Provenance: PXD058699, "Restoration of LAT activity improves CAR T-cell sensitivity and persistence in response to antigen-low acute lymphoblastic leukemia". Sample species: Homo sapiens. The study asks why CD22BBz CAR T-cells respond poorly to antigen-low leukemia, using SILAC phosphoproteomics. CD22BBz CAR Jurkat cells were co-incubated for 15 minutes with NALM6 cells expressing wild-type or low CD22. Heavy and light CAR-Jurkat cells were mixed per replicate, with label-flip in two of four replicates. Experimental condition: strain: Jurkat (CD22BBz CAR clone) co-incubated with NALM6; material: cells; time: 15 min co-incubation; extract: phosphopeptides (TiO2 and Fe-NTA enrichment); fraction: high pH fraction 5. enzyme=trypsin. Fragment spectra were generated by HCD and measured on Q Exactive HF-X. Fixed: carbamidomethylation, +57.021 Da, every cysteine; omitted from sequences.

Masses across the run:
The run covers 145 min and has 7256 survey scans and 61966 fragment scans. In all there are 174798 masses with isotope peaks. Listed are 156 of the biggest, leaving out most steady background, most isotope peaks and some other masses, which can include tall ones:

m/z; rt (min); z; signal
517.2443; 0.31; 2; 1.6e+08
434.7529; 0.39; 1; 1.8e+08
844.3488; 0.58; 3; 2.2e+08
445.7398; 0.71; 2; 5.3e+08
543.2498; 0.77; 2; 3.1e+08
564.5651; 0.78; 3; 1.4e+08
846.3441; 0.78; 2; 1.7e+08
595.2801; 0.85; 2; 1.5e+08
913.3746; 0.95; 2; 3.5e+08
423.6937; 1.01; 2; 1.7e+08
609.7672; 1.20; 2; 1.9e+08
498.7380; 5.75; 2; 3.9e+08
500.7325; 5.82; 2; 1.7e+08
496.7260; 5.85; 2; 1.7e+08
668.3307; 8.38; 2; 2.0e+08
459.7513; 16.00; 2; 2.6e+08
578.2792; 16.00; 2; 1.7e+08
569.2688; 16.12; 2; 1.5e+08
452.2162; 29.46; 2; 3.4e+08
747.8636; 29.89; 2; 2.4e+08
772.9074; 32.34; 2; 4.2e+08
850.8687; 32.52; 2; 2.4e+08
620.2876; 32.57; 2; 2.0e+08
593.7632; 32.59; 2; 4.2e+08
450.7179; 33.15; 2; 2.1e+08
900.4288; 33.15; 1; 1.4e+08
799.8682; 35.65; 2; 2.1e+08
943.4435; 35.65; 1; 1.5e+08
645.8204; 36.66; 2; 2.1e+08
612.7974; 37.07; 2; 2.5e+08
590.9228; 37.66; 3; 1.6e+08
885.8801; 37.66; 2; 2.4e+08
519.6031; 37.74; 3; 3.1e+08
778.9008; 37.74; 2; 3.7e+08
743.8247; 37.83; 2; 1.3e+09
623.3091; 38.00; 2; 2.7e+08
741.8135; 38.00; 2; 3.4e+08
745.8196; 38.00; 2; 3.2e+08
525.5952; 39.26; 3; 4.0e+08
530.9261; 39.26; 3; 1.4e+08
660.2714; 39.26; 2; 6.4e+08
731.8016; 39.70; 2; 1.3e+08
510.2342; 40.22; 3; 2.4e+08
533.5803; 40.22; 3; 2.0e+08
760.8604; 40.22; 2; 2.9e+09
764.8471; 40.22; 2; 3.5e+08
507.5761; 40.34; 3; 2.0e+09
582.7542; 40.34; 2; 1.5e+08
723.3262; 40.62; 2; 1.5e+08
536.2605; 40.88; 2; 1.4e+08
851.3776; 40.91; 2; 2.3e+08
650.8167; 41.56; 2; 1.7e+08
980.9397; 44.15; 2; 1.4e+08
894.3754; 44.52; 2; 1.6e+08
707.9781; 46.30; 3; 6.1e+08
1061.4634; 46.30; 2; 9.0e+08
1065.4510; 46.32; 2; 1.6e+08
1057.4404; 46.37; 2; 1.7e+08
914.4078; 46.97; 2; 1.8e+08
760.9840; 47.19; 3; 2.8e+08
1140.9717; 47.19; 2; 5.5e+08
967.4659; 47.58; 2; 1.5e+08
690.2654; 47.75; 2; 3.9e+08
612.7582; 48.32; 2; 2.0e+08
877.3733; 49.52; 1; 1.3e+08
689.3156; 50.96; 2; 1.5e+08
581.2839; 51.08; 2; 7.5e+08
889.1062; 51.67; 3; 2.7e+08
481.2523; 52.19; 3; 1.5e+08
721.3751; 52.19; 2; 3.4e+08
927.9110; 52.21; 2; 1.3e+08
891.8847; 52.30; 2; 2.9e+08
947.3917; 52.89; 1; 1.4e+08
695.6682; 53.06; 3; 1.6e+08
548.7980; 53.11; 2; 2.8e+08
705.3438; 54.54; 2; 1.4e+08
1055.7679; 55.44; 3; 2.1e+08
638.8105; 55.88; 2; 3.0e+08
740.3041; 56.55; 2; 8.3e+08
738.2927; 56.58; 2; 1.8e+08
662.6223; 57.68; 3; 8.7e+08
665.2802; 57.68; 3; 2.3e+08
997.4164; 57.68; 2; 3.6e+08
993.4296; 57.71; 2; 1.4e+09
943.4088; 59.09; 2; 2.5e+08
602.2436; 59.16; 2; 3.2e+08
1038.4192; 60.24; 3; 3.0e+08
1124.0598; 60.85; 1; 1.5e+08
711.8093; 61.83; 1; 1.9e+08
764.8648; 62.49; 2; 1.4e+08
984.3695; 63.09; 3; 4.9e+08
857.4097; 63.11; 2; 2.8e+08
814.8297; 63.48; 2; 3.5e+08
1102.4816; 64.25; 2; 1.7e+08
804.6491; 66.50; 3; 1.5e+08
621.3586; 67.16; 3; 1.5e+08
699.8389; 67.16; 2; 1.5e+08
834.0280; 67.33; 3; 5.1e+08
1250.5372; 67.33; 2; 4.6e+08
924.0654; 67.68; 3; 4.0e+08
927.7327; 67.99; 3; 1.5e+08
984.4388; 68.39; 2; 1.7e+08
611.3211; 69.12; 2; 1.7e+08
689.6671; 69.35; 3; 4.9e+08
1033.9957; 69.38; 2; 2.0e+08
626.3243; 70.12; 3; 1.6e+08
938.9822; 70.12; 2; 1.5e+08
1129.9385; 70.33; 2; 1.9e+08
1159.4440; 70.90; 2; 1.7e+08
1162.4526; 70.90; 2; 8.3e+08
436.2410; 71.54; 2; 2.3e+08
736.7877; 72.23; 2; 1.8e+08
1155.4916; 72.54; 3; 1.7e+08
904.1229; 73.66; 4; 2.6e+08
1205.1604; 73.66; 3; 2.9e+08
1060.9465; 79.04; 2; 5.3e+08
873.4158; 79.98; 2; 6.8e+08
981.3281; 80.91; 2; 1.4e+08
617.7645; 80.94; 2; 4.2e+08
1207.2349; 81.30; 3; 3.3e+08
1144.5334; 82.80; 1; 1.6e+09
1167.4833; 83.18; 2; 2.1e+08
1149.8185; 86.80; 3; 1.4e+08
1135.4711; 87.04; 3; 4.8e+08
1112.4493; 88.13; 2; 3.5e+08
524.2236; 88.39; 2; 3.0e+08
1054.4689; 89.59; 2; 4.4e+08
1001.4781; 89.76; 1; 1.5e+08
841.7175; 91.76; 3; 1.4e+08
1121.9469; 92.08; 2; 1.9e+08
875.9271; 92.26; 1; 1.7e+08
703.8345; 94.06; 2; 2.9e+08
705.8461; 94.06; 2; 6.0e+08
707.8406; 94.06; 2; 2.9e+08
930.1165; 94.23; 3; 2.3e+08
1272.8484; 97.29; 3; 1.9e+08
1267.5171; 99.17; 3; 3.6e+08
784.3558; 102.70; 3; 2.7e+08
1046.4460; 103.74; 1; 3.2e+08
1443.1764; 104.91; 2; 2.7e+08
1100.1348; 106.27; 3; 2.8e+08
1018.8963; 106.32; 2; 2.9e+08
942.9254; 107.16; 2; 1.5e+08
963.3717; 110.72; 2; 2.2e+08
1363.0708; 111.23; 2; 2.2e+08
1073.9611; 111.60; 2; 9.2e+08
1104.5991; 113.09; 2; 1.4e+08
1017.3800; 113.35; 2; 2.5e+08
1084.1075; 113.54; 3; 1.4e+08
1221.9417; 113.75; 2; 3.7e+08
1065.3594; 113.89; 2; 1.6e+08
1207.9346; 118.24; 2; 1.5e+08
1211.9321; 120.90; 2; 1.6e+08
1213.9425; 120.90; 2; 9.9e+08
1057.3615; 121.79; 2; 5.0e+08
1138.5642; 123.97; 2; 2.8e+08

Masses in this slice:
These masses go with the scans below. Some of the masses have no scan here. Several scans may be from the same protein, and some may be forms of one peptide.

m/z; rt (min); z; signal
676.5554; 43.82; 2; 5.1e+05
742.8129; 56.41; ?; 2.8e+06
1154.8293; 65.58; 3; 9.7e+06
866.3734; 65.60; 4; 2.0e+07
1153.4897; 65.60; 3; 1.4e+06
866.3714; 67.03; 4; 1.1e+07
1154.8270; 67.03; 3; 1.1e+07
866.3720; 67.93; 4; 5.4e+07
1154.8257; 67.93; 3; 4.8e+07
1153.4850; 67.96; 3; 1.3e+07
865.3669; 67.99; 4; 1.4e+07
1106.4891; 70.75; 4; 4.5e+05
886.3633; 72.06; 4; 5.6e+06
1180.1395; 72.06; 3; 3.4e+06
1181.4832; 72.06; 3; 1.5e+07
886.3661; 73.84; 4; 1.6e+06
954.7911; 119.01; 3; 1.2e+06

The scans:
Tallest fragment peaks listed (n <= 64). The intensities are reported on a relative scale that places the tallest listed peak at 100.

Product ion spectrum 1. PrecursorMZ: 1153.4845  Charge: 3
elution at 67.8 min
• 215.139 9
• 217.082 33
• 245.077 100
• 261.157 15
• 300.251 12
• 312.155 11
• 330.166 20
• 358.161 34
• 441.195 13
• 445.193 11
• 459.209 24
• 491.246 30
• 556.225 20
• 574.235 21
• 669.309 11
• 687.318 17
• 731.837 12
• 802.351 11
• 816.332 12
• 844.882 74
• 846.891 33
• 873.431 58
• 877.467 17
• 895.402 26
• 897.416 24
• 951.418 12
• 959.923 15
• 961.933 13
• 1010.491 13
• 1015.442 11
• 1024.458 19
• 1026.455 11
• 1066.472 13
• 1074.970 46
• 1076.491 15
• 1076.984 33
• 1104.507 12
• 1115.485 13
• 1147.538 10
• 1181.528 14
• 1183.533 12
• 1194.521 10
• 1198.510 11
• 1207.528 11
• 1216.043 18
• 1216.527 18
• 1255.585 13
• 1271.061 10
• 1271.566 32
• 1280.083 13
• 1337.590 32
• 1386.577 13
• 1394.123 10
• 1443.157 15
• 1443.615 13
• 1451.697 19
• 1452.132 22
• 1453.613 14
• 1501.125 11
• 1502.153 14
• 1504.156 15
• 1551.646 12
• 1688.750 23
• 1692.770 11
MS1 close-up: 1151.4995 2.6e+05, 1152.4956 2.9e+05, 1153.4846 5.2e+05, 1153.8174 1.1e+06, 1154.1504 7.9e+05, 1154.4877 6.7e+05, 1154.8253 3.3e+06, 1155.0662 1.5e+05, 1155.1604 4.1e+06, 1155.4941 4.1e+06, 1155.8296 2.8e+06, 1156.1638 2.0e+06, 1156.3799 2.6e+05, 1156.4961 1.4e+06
Candidate sequences:
1. DELTDLDQS(ph)NVTEETPEGEEHHPVADTENK (0.98)
From: Isoform 3 of SERPINE1 mRNA-binding protein 1 (SERBP1, Q8NC51-3)
Peaks accounted for: 215.14 int(LT) | 217.08 a2 | 245.08 b2 | 261.16 y2 | 330.17 a3 | 358.16 b3 | 441.20 b4-H2O | 445.19 int(TDLD) | 459.21 b4 | 491.25 y4 | 556.23 b5-H2O | 574.24 b5 | 669.31 b6-H2O | 687.32 b6 | 731.84 y13^2 | 802.35 b7 | 844.88 y15^2 | 873.43 y8 | 895.40 y16^2 | 951.42 y17-NH3^2 | 959.92 y17^2 | 1010.49 y9 | 1015.44 y18-H2O^2 | 1024.46 y18^2 | 1074.97 y19^2 | 1147.54 y10 | 1181.53 y21^2 | 1216.04 y22-H3PO4^2 | 1337.59 y24-H3PO4^2 | 1386.58 y24^2 | 1394.12 y25-H3PO4^2 | 1502.15 y27-H3PO4^2 | 1688.75 y15

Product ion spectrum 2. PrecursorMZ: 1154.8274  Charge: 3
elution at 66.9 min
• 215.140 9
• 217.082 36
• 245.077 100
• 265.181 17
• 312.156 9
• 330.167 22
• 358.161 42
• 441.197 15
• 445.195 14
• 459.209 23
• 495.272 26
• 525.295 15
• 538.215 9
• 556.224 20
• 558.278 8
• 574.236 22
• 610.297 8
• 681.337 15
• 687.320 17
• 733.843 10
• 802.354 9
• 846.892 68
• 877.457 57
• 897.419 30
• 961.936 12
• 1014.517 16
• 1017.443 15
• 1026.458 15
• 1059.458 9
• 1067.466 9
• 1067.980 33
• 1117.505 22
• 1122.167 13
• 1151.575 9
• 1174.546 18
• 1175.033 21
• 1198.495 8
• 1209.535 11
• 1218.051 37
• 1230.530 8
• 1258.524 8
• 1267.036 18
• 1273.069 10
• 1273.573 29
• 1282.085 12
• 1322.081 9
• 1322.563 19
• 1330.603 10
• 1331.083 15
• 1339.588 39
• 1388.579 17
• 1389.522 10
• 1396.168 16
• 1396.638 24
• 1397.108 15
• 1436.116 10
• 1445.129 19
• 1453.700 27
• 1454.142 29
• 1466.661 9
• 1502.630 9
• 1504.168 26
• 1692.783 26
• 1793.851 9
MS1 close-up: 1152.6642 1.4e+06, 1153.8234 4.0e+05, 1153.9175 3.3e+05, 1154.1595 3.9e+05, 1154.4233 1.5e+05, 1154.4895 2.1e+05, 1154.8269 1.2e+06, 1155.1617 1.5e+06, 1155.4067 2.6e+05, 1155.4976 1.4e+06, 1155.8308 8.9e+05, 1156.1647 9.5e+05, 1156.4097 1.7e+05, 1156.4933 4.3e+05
Against scan 1, the neutral mass is about 4.03 Da heavier. The peaks in common include that scan's b2, b3, b4, b5, b6 and b7. Shifted by that mass: that scan's y2 to 265.18, y4 to 495.27, y8 to 877.46, y9 to 1014.52, y10 to 1151.58.
Candidate sequences:
1. DELTDLDQSNVT(ph)EETPEGEEHHPVADTENK(+4) (0.98)
From: Isoform 3 of SERPINE1 mRNA-binding protein 1 (SERBP1, Q8NC51-3)
Peaks accounted for: 215.14 int(LT) | 217.08 a2 | 245.08 b2 | 265.18 y2 | 330.17 a3 | 358.16 b3 | 441.20 b4-H2O | 445.20 int(TDLD) | 459.21 b4 | 495.27 y4 | 556.22 b5-H2O | 574.24 b5 | 610.30 y5 | 681.34 y6 | 687.32 b6 | 733.84 y13^2 | 802.35 b7 | 846.89 y15^2 | 877.46 y8 | 897.42 y16^2 | 961.94 y17^2 | 1014.52 y9 | 1017.44 b9 | 1026.46 y18^2 | 1067.98 y19-H3PO4^2 | 1117.51 y20-H3PO4^2 | 1122.17 precursor-H3PO4^3 | 1151.58 y10 | 1218.05 y22-H3PO4^2 | 1258.52 y22-NH3^2 | 1267.04 y22^2 | 1282.09 y23-H3PO4^2 | 1322.56 y23-NH3^2 | 1339.59 y24-H3PO4^2 | 1388.58 y24^2 | 1436.12 y25-H2O^2 | 1445.13 y25^2 | 1502.63 y26^2 | 1504.17 y27-H3PO4^2 | 1692.78 y15

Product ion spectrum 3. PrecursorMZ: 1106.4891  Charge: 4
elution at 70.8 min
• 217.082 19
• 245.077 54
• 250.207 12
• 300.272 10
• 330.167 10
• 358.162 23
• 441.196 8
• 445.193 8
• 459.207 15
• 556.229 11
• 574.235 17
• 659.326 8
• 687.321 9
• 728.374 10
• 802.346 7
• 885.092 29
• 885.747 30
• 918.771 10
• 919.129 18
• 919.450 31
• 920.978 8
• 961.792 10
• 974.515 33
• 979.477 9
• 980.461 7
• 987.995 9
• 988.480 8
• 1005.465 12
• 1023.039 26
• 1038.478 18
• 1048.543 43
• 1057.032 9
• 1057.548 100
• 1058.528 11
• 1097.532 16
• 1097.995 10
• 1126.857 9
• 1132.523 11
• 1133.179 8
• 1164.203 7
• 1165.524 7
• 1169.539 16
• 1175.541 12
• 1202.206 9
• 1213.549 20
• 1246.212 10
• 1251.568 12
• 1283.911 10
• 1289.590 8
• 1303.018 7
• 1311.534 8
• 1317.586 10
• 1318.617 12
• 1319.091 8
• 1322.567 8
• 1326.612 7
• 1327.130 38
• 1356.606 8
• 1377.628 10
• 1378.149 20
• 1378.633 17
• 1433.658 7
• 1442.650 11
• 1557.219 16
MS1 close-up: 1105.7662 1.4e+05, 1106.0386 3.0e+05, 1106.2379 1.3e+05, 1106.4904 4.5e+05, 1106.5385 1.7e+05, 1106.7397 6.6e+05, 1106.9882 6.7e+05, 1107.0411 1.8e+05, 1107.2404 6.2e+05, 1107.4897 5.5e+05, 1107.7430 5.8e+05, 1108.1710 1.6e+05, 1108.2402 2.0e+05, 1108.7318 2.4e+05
Relative to scan 2, this peptide measures about 960.47 Da heavier. The peaks in common include that scan's b2, b3, b4, b5, b6 and b7. Moved by the same mass, divided by the ion's charge: scan 2's y15^2 to 1327.13 (y23^2 here).
Candidate sequences:
1. DELTDLDQS(ph)NVTEETPEGEEHHPVADTENK(+4)ENEVEEVK(+4) (0.80)
From: Isoform 3 of SERPINE1 mRNA-binding protein 1 (SERBP1, Q8NC51-3), if the peptide is right
Peaks accounted for: 217.08 a2 | 245.08 b2 | 250.21 y2 | 330.17 a3 | 358.16 b3 | 441.20 b4-H2O | 445.19 int(TDLD) | 459.21 b4 | 556.23 b5-H2O | 574.24 b5 | 659.33 a6 | 687.32 b6 | 728.37 y12^2 | 802.35 b7 | 885.09 y23^3 | 918.77 y24^3 | 961.79 y25^3 | 979.48 y8 | 988.00 y17^2 | 1038.48 y27^3 | 1246.21 y32^3 | 1283.91 y33^3 | 1318.62 y23-NH3^2 | 1327.13 y23^2 | 1433.66 y25-NH3^2 | 1557.22 y27^2

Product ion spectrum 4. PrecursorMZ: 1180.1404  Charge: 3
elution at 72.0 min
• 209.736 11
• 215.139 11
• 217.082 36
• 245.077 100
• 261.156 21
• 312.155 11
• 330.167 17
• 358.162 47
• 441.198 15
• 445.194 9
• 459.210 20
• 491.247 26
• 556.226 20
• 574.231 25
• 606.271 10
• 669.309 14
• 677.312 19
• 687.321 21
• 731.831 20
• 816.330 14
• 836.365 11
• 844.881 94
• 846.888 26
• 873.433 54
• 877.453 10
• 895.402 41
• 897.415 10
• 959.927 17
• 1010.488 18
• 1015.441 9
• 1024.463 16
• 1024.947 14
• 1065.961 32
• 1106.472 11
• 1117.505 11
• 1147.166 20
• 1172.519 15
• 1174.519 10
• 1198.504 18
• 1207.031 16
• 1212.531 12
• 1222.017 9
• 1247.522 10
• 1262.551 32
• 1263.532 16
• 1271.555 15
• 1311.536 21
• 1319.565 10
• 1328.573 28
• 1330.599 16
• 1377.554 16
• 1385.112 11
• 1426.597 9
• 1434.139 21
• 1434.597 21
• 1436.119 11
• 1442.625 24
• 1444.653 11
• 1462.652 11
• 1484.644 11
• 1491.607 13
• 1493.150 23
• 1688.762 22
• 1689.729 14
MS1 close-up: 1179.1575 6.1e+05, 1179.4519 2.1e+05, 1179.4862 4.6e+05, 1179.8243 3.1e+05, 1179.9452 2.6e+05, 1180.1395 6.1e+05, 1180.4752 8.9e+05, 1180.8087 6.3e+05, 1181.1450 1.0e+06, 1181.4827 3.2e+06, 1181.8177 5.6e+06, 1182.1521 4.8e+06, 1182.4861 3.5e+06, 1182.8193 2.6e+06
Compared with scan 1, this peptide measures about 79.97 Da heavier. Shared peaks include that scan's y4, y8, y9, y13^2, y15, y15^2, y16^2 and y17^2.
Candidate sequences:
1. DELTDLDQS(ph)NVT(ph)EETPEGEEHHPVADTENK (0.70)
2. DELTDLDQS(ph)NVTEET(ph)PEGEEHHPVADTENK (0.25)
From: Isoform 3 of SERPINE1 mRNA-binding protein 1 (SERBP1, Q8NC51-3)
Fragments explained for the first candidate: 215.14 int(LT) | 217.08 a2 | 245.08 b2 | 261.16 y2 | 330.17 a3 | 358.16 b3 | 441.20 b4-H2O | 445.19 int(TDLD) | 459.21 b4 | 491.25 y4 | 556.23 b5-H2O | 574.23 b5 | 606.27 y5 | 669.31 b6-H2O | 677.31 y6 | 687.32 b6 | 731.83 y13^2 | 836.37 y15-NH3^2 | 844.88 y15^2 | 873.43 y8 | 895.40 y16^2 | 959.93 y17^2 | 1010.49 y9 | 1015.44 y18-H2O^2 | 1065.96 y19-H3PO4^2 | 1172.52 y21-H3PO4^2 | 1212.53 b11-H3PO4 | 1377.55 y24-H3PO4^2 | 1444.65 y13-H2O | 1462.65 y13 | 1491.61 y26-H3PO4^2 | 1688.76 y15

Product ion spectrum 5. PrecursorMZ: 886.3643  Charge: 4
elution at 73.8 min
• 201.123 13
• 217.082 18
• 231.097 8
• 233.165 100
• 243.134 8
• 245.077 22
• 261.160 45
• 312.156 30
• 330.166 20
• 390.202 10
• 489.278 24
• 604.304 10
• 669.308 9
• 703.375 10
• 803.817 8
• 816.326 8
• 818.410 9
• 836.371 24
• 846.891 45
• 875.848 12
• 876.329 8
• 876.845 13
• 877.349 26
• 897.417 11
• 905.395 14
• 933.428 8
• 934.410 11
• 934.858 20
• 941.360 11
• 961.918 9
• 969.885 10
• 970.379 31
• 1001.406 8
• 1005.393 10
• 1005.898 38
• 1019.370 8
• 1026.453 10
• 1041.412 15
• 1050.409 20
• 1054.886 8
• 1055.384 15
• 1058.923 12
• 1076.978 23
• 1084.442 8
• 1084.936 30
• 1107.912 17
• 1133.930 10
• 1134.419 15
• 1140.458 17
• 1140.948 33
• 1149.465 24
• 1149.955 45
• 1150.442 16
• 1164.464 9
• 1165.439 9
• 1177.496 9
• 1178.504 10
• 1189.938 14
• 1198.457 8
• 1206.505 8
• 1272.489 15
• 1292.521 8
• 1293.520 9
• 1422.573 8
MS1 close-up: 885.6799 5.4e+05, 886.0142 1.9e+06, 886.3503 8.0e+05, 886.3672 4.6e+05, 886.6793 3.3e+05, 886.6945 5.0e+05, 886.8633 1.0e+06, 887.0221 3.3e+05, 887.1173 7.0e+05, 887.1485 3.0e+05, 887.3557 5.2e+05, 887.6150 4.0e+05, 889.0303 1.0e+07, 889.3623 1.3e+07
Compared with scan 2, the neutral mass is about 79.97 Da heavier. Shared peaks include that scan's b2, y15^2, y16^2 and y18^2.
Candidate sequences:
1. DELT(ph)DLDQS(ph)NVTEETPEGEEHHPVADTENK(+4) (0.85)
From: Isoform 3 of SERPINE1 mRNA-binding protein 1 (SERBP1, Q8NC51-3)
Peaks accounted for: 217.08 a2 | 245.08 b2 | 330.17 a3 | 669.31 b6-H3PO4 | 846.89 y15^2 | 897.42 y16^2 | 1026.45 y18^2 | 1050.41 b27^3 | 1076.98 y19^2 | 1292.52 b11-H3PO4 | 1293.52 b11-H3PO4 M+1

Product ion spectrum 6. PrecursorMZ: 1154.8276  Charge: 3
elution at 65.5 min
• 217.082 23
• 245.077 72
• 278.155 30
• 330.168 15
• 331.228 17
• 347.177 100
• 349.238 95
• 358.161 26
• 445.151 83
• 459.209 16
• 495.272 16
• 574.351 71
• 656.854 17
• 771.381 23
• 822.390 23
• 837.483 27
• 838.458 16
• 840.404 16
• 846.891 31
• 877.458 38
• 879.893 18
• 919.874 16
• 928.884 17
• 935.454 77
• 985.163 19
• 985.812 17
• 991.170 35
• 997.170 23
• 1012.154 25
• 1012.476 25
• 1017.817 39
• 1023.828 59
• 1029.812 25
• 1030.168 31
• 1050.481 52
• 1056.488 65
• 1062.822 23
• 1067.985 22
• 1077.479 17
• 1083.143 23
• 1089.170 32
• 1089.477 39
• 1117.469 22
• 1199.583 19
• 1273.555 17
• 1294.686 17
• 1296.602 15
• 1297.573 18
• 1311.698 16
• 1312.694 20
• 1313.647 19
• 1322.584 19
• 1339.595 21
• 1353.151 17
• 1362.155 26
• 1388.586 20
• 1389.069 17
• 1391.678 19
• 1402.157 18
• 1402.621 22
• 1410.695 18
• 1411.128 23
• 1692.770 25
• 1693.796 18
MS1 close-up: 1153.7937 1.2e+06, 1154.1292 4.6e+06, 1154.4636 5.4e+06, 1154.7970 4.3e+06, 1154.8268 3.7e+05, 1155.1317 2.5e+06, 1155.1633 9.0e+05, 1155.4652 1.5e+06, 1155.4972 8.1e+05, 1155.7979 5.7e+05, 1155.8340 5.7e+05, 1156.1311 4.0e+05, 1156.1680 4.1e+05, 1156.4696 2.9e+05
Same precursor as scan 2. A modification may sit on another residue here, which would move the fragments between the two sites. Recurring here: scan 2's b2, b3, b4, y4, y8, y15, y15^2 and y24^2.
Candidate sequences:
1. DELTDLDQSNVTEET(ph)PEGEEHHPVADTENK(+4) (0.65)
2. DELTDLDQSNVT(ph)EETPEGEEHHPVADTENK(+4) (0.20)
3. DELTDLDQS(ph)NVTEETPEGEEHHPVADTENK(+4) (0.05)
From: Isoform 3 of SERPINE1 mRNA-binding protein 1 (SERBP1, Q8NC51-3)
Fragments explained for the first candidate: 217.08 a2 | 245.08 b2 | 330.17 a3 | 358.16 b3 | 459.21 b4 | 495.27 y4 | 846.89 y15^2 | 877.46 y8 | 928.88 y16-NH3^2 | 1067.99 y19-H3PO4^2 | 1339.60 y24-H3PO4^2 | 1388.59 y24^2 | 1692.77 y15

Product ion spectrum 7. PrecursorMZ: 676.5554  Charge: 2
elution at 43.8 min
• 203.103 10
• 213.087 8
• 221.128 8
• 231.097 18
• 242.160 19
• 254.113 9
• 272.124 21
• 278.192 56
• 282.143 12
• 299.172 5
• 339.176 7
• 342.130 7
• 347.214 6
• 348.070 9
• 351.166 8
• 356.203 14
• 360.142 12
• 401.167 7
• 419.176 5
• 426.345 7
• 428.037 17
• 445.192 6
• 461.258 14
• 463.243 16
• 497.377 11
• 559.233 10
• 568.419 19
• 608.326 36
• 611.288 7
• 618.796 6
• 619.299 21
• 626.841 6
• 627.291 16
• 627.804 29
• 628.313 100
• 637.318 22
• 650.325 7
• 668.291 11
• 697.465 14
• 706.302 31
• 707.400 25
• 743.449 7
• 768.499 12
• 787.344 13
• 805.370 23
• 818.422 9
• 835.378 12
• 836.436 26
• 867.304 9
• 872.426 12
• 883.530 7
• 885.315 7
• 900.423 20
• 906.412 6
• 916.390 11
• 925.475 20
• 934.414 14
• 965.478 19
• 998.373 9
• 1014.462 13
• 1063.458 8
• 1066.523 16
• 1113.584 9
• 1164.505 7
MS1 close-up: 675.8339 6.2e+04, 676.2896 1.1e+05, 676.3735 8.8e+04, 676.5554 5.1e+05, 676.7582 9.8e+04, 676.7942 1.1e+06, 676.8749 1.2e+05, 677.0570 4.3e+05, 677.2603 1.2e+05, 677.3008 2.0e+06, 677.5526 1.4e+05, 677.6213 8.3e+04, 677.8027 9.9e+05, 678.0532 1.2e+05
Candidate sequences: none found

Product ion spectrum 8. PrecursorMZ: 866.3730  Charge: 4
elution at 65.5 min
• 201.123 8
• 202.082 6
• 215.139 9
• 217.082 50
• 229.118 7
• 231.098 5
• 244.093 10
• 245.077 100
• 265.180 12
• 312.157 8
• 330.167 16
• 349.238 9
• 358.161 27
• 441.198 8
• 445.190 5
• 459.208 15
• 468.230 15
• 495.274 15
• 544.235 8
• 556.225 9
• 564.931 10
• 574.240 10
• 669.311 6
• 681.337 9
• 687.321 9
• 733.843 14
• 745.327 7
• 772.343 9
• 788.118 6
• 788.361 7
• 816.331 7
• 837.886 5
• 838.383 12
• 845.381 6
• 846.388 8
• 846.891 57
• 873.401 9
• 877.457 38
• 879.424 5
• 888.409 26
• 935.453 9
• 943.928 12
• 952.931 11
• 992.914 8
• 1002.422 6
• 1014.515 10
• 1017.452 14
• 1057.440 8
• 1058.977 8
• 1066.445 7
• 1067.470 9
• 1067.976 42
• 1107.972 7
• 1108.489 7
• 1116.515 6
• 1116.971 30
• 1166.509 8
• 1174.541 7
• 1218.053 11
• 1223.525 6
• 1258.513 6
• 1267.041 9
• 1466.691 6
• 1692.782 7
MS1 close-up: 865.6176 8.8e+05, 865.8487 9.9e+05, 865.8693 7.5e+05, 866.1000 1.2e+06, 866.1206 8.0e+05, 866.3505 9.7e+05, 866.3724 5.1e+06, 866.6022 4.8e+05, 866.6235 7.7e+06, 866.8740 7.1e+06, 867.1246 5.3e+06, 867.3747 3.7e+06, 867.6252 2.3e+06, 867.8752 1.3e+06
The same neutral mass as scan 2, in a different charge state. A modification may sit on another residue here, which would move the fragments between the two sites. Recurring here: scan 2's y4, y6, y8, y9, y13^2, y15, y15^2 and y22^2.
Candidate sequences:
1. DELTDLDQSNVTEET(ph)PEGEEHHPVADTENK(+4) (0.99)
From: Isoform 3 of SERPINE1 mRNA-binding protein 1 (SERBP1, Q8NC51-3)
Peaks accounted for: 201.12 int(VT) | 202.08 int(SN) | 215.14 int(LT) | 217.08 a2 | 229.12 int(DL) | 231.10 int(TE) | 244.09 int(DQ) | 245.08 b2 | 265.18 y2 | 330.17 a3 | 358.16 b3 | 441.20 b4-H2O | 445.19 int(TDLD) | 459.21 b4 | 495.27 y4 | 556.23 b5-H2O | 564.93 y15^3 | 574.24 b5 | 669.31 b6-H2O | 681.34 y6 | 687.32 b6 | 733.84 y13^2 | 837.89 y15-H2O^2 | 838.38 y15-NH3^2 | 846.89 y15^2 | 877.46 y8 | 888.41 y16-H3PO4^2 | 952.93 y17-H3PO4^2 | 992.91 y17-H2O^2 | 1014.52 y9 | 1017.45 b9 | 1057.44 y18-H2O^2 | 1066.45 y18^2 | 1067.98 y19-H3PO4^2 | 1107.97 y19-H2O^2 | 1116.97 y19^2 | 1166.51 y20^2 | 1174.54 y21-H3PO4^2 | 1218.05 y22-H3PO4^2 | 1223.53 y21^2 | 1258.51 y22-NH3^2 | 1267.04 y22^2 | 1466.69 y13 | 1692.78 y15

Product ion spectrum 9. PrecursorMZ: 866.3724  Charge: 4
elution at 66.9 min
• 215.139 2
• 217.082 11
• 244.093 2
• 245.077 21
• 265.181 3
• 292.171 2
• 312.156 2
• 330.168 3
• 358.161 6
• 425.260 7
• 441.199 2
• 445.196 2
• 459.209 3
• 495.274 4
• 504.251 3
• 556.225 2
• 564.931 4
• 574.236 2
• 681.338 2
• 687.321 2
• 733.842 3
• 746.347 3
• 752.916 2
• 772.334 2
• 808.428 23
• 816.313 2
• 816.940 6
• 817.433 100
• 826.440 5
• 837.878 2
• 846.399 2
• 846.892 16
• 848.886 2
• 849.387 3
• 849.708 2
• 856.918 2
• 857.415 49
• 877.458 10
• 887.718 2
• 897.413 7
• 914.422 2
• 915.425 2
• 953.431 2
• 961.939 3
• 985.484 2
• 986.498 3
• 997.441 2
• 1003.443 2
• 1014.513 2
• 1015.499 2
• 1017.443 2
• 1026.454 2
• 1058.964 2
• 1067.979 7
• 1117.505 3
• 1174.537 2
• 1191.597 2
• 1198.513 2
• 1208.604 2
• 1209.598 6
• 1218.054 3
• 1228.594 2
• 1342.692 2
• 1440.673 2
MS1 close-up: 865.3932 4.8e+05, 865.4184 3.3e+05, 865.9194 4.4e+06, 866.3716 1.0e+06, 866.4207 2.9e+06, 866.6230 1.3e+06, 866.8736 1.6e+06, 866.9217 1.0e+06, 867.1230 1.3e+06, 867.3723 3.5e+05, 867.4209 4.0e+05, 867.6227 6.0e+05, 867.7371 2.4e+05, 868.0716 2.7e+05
Same neutral mass as scan 2, at another charge and at about the same time. Shared peaks include scan 2's y6, y8, y9, y13^2, y15^2, y16^2, y17^2 and y18^2.
Candidate sequences:
1. DELTDLDQSNVT(ph)EETPEGEEHHPVADTENK(+4) (0.98)
From: Isoform 3 of SERPINE1 mRNA-binding protein 1 (SERBP1, Q8NC51-3)
Peaks accounted for: 217.08 a2 | 245.08 b2 | 265.18 y2 | 330.17 a3 | 358.16 b3 | 441.20 b4-H2O | 445.20 int(TDLD) | 459.21 b4 | 495.27 y4 | 556.23 b5-H2O | 564.93 y15^3 | 574.24 b5 | 681.34 y6 | 687.32 b6 | 733.84 y13^2 | 846.89 y15^2 | 877.46 y8 | 887.72 y23^3 | 897.41 y16^2 | 953.43 y17-NH3^2 | 961.94 y17^2 | 1014.51 y9 | 1017.44 b9 | 1026.45 y18^2 | 1067.98 y19-H3PO4^2 | 1117.51 y20-H3PO4^2 | 1174.54 y21-H3PO4^2 | 1218.05 y22-H3PO4^2

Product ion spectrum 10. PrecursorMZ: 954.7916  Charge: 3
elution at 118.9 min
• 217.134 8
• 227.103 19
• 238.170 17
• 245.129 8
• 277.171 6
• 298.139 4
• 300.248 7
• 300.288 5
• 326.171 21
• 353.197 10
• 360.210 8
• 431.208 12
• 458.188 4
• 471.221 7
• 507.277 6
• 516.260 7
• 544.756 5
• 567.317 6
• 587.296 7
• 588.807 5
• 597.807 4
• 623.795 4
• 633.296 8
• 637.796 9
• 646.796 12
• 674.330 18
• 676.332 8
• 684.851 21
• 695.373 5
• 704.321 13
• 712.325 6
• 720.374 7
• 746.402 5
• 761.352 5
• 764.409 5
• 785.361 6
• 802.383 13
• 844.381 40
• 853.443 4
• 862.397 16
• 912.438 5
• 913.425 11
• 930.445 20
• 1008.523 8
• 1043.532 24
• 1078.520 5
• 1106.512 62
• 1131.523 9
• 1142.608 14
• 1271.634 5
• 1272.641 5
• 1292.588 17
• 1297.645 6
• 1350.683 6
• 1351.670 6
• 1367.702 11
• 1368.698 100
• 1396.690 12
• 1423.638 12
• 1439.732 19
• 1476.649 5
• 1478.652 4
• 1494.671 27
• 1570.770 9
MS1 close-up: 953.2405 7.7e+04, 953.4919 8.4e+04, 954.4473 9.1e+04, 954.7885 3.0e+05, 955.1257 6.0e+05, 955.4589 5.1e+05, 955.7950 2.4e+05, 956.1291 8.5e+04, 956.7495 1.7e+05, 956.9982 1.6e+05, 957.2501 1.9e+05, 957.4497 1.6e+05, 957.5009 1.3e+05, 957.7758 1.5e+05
Candidate sequences:
1. R(+6)NT(ph)FVGTPFWMAPEVIQQSAYDSK(+4) (0.99)
From: Serine/threonine-protein kinase 26 (STK26, Q9P289)
Peaks accounted for: 217.13 int(PF-CO) | 227.10 int(PE) | 238.17 y2 | 245.13 int(PF) | 277.17 b2 | 298.14 int(APE) | 326.17 int(PEV) | 353.20 y3 | 360.21 b3-H3PO4 | 431.21 int(PFW) | 458.19 b3 | 471.22 b8-H2O^2 | 507.28 b4-H3PO4 | 516.26 y4 | 544.76 b9-H2O^2 | 567.32 int(PEVIQ) | 587.30 y5 | 597.81 b10-H3PO4^2 | 637.80 b10-H2O^2 | 646.80 b10^2 | 674.33 y6 | 676.33 y12-NH3^2 | 684.85 y12^2 | 695.37 int(PEVIQQ) | 704.32 b5 | 712.33 b11^2 | 720.37 y13^2 | 761.35 b6 | 764.41 b7-H3PO4 | 785.36 y7-NH3 | 802.38 y7 | 844.38 b7-H2O | 862.40 b7 | 912.44 y8-H2O | 913.43 y8-NH3 | 930.45 y8 | 1008.52 b9-H3PO4 | 1043.53 y9 | 1078.52 a9 | 1106.51 b9 | 1142.61 y10 | 1271.63 y11 | 1272.64 y11 M+1 | 1292.59 b10 | 1350.68 y12-H2O | 1351.67 y12-NH3 | 1368.70 y12 | 1396.69 b12-H3PO4 | 1423.64 b11 | 1439.73 y13 | 1476.65 b12-H2O | 1494.67 b12 | 1570.77 y14

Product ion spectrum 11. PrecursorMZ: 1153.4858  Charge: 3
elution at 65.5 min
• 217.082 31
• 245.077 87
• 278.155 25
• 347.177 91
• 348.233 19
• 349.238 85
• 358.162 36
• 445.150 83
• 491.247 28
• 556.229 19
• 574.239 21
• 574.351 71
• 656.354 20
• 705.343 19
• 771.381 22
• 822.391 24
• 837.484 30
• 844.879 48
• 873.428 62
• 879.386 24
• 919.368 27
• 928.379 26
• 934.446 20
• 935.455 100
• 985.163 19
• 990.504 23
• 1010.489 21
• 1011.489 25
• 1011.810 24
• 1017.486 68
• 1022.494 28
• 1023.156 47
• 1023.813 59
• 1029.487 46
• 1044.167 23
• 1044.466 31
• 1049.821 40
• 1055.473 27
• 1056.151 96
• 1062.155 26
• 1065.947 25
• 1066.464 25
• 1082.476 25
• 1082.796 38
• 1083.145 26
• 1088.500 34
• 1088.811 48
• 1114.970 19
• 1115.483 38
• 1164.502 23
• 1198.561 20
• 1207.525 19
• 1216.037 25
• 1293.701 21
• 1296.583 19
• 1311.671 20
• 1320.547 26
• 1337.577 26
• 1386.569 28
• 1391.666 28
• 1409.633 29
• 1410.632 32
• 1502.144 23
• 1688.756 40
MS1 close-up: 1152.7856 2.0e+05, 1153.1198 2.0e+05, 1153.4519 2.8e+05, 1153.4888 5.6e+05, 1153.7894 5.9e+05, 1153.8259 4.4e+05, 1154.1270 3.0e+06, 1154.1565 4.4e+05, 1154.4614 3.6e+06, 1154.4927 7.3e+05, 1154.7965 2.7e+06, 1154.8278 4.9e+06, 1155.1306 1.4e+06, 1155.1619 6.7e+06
The same precursor as scan 1, but 2 min earlier. A modification may sit on another residue here, which would move the fragments between the two sites. Recurring here: scan 1's b3, b5, y4, y8, y9, y15, y15^2 and y24^2.
Candidate sequences:
1. DELTDLDQSNVTEET(ph)PEGEEHHPVADTENK (0.50)
2. DELTDLDQSNVT(ph)EETPEGEEHHPVADTENK (0.25)
3. DELTDLDQS(ph)NVTEETPEGEEHHPVADTENK (0.10)
From: Isoform 3 of SERPINE1 mRNA-binding protein 1 (SERBP1, Q8NC51-3)
Fragments explained for the first candidate: 217.08 a2 | 245.08 b2 | 358.16 b3 | 491.25 y4 | 556.23 b5-H2O | 574.24 b5 | 844.88 y15^2 | 873.43 y8 | 1010.49 y9 | 1011.49 y9 M+1 | 1065.95 y19-H3PO4^2 | 1114.97 y19^2 | 1115.48 y20-H3PO4^2 | 1164.50 y20^2 | 1216.04 y22-H3PO4^2 | 1320.55 y23-NH3^2 | 1337.58 y24-H3PO4^2 | 1386.57 y24^2 | 1502.14 y27-H3PO4^2 | 1688.76 y15

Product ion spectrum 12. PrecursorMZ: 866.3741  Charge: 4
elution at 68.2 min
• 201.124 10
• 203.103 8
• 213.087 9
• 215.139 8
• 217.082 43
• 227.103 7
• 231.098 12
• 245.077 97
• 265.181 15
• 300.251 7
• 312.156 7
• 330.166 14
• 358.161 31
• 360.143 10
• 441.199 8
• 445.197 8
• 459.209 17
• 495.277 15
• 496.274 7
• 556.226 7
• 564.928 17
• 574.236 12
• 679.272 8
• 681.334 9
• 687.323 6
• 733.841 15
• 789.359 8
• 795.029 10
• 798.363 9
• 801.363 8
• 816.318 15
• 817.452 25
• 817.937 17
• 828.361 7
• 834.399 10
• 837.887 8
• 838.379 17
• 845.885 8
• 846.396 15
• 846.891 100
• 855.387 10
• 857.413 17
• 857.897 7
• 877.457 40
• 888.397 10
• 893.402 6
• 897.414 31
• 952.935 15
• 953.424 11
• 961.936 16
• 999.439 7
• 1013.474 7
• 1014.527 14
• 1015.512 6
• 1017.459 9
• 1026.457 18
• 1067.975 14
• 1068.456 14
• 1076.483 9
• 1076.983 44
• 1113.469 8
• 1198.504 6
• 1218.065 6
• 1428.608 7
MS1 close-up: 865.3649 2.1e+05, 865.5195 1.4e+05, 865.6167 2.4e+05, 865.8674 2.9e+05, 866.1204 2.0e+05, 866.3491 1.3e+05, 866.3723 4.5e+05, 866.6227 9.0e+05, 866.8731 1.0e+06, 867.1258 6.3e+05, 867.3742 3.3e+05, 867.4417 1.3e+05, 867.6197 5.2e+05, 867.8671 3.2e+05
The same precursor as scan 8, but 3 min later. A modification may sit on another residue here, which would move the fragments between the two sites. The peaks in common include scan 8's b5, b6, y2, y6, y8, y13^2, y15^2 and y15^3.
Candidate sequences:
1. DELTDLDQS(ph)NVTEETPEGEEHHPVADTENK(+4) (0.90)
2. DELTDLDQSNVT(ph)EETPEGEEHHPVADTENK(+4) (0.05)
From: Isoform 3 of SERPINE1 mRNA-binding protein 1 (SERBP1, Q8NC51-3)
Fragments explained for the first candidate: 201.12 int(VT) | 203.10 int(TE-CO) | 213.09 int(TE-H2O) | 215.14 int(LT) | 217.08 a2 | 227.10 int(PE) | 231.10 int(TE) | 245.08 b2 | 265.18 y2 | 330.17 a3 | 358.16 b3 | 360.14 int(TEE) | 441.20 b4-H2O | 459.21 b4 | 556.23 b5-H2O | 564.93 y15^3 | 574.24 b5 | 679.27 int(PEGEEH) | 681.33 y6 | 687.32 b6 | 733.84 y13^2 | 789.36 y21^3 | 798.36 y14^2 | 837.89 y15-H2O^2 | 838.38 y15-NH3^2 | 846.89 y15^2 | 877.46 y8 | 897.41 y16^2 | 952.94 y17-H2O^2 | 953.42 y17-NH3^2 | 961.94 y17^2 | 1017.46 y18-H2O^2 | 1026.46 y18^2 | 1067.98 y19-H2O^2 | 1076.98 y19^2 | 1113.47 b10-H3PO4

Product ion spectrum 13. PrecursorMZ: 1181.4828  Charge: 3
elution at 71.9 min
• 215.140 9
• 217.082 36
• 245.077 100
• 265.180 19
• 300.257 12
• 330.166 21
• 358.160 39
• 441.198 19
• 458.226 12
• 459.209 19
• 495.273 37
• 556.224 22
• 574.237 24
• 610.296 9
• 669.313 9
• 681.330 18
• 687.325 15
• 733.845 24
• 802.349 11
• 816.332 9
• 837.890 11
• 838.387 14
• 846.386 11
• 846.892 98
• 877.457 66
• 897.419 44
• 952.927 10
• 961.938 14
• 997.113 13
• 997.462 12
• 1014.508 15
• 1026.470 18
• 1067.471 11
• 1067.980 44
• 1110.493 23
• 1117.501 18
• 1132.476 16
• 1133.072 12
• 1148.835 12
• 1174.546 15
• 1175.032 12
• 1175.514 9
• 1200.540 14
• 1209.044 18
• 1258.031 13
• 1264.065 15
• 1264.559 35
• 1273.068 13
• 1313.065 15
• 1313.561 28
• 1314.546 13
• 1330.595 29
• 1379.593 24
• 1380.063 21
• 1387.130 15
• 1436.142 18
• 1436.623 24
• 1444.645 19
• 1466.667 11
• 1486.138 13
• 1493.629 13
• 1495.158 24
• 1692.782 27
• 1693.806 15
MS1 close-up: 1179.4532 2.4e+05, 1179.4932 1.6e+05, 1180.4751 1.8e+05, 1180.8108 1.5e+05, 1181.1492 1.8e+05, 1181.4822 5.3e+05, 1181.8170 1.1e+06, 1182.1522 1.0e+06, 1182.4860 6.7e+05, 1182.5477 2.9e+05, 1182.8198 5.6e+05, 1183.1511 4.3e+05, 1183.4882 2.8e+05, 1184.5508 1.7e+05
Same neutral mass as scan 5, in a different charge state, but 2 min earlier. A modification may sit on another residue here, which would move the fragments between the two sites. Shared peaks include that scan's b2, y15^2, y16^2 and y18^2.
Candidate sequences:
1. DELTDLDQS(ph)NVT(ph)EETPEGEEHHPVADTENK(+4) (0.90)
2. DELTDLDQS(ph)NVTEET(ph)PEGEEHHPVADTENK(+4) (0.05)
From: Isoform 3 of SERPINE1 mRNA-binding protein 1 (SERBP1, Q8NC51-3)
Fragments explained for the first candidate: 215.14 int(LT) | 217.08 a2 | 245.08 b2 | 265.18 y2 | 330.17 a3 | 358.16 b3 | 441.20 b4-H2O | 459.21 b4 | 495.27 y4 | 556.22 b5-H2O | 574.24 b5 | 610.30 y5 | 669.31 b6-H2O | 681.33 y6 | 687.33 b6 | 733.85 y13^2 | 802.35 b7 | 837.89 y15-H2O^2 | 838.39 y15-NH3^2 | 846.89 y15^2 | 877.46 y8 | 897.42 y16^2 | 952.93 y17-H2O^2 | 961.94 y17^2 | 1014.51 y9 | 1026.47 y18^2 | 1067.98 y19-H3PO4^2 | 1117.50 y20-H3PO4^2 | 1148.84 precursor-H3PO4^3 | 1174.55 y21-H3PO4^2 | 1258.03 y22-H3PO4^2 | 1379.59 y24-H3PO4^2 | 1466.67 y13 | 1493.63 y26-H3PO4^2 | 1692.78 y15

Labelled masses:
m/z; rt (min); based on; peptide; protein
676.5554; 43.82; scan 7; no label; -
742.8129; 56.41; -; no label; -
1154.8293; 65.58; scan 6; DELTDLDQSNVTEET(ph)PEGEEHHPVADTENK(+4) (site uncertain); SERBP1
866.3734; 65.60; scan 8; DELTDLDQSNVTEET(ph)PEGEEHHPVADTENK(+4); SERBP1
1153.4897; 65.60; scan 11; DELTDLDQSNVTEET(ph)PEGEEHHPVADTENK (site uncertain); SERBP1
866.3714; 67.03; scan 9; DELTDLDQSNVT(ph)EETPEGEEHHPVADTENK(+4); SERBP1
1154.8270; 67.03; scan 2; DELTDLDQSNVT(ph)EETPEGEEHHPVADTENK(+4); SERBP1
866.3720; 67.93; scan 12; DELTDLDQS(ph)NVTEETPEGEEHHPVADTENK(+4) (site uncertain); SERBP1
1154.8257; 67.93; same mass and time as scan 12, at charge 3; DELTDLDQS(ph)NVTEETPEGEEHHPVADTENK(+4) (site uncertain); SERBP1
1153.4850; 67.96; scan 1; DELTDLDQS(ph)NVTEETPEGEEHHPVADTENK; SERBP1
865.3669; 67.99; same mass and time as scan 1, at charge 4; DELTDLDQS(ph)NVTEETPEGEEHHPVADTENK; SERBP1
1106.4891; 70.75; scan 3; DELTDLDQS(ph)NVTEETPEGEEHHPVADTENK(+4)ENEVEEVK(+4) (uncertain); SERBP1, if the peptide is right
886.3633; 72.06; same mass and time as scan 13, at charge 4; DELTDLDQS(ph)NVT(ph)EETPEGEEHHPVADTENK(+4) (site uncertain); SERBP1
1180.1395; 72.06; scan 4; DELTDLDQS(ph)NVT(ph)EETPEGEEHHPVADTENK (site uncertain); SERBP1
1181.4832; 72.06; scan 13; DELTDLDQS(ph)NVT(ph)EETPEGEEHHPVADTENK(+4) (site uncertain); SERBP1
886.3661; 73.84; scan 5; DELT(ph)DLDQS(ph)NVTEETPEGEEHHPVADTENK(+4); SERBP1
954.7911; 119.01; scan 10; R(+6)NT(ph)FVGTPFWMAPEVIQQSAYDSK(+4); STK26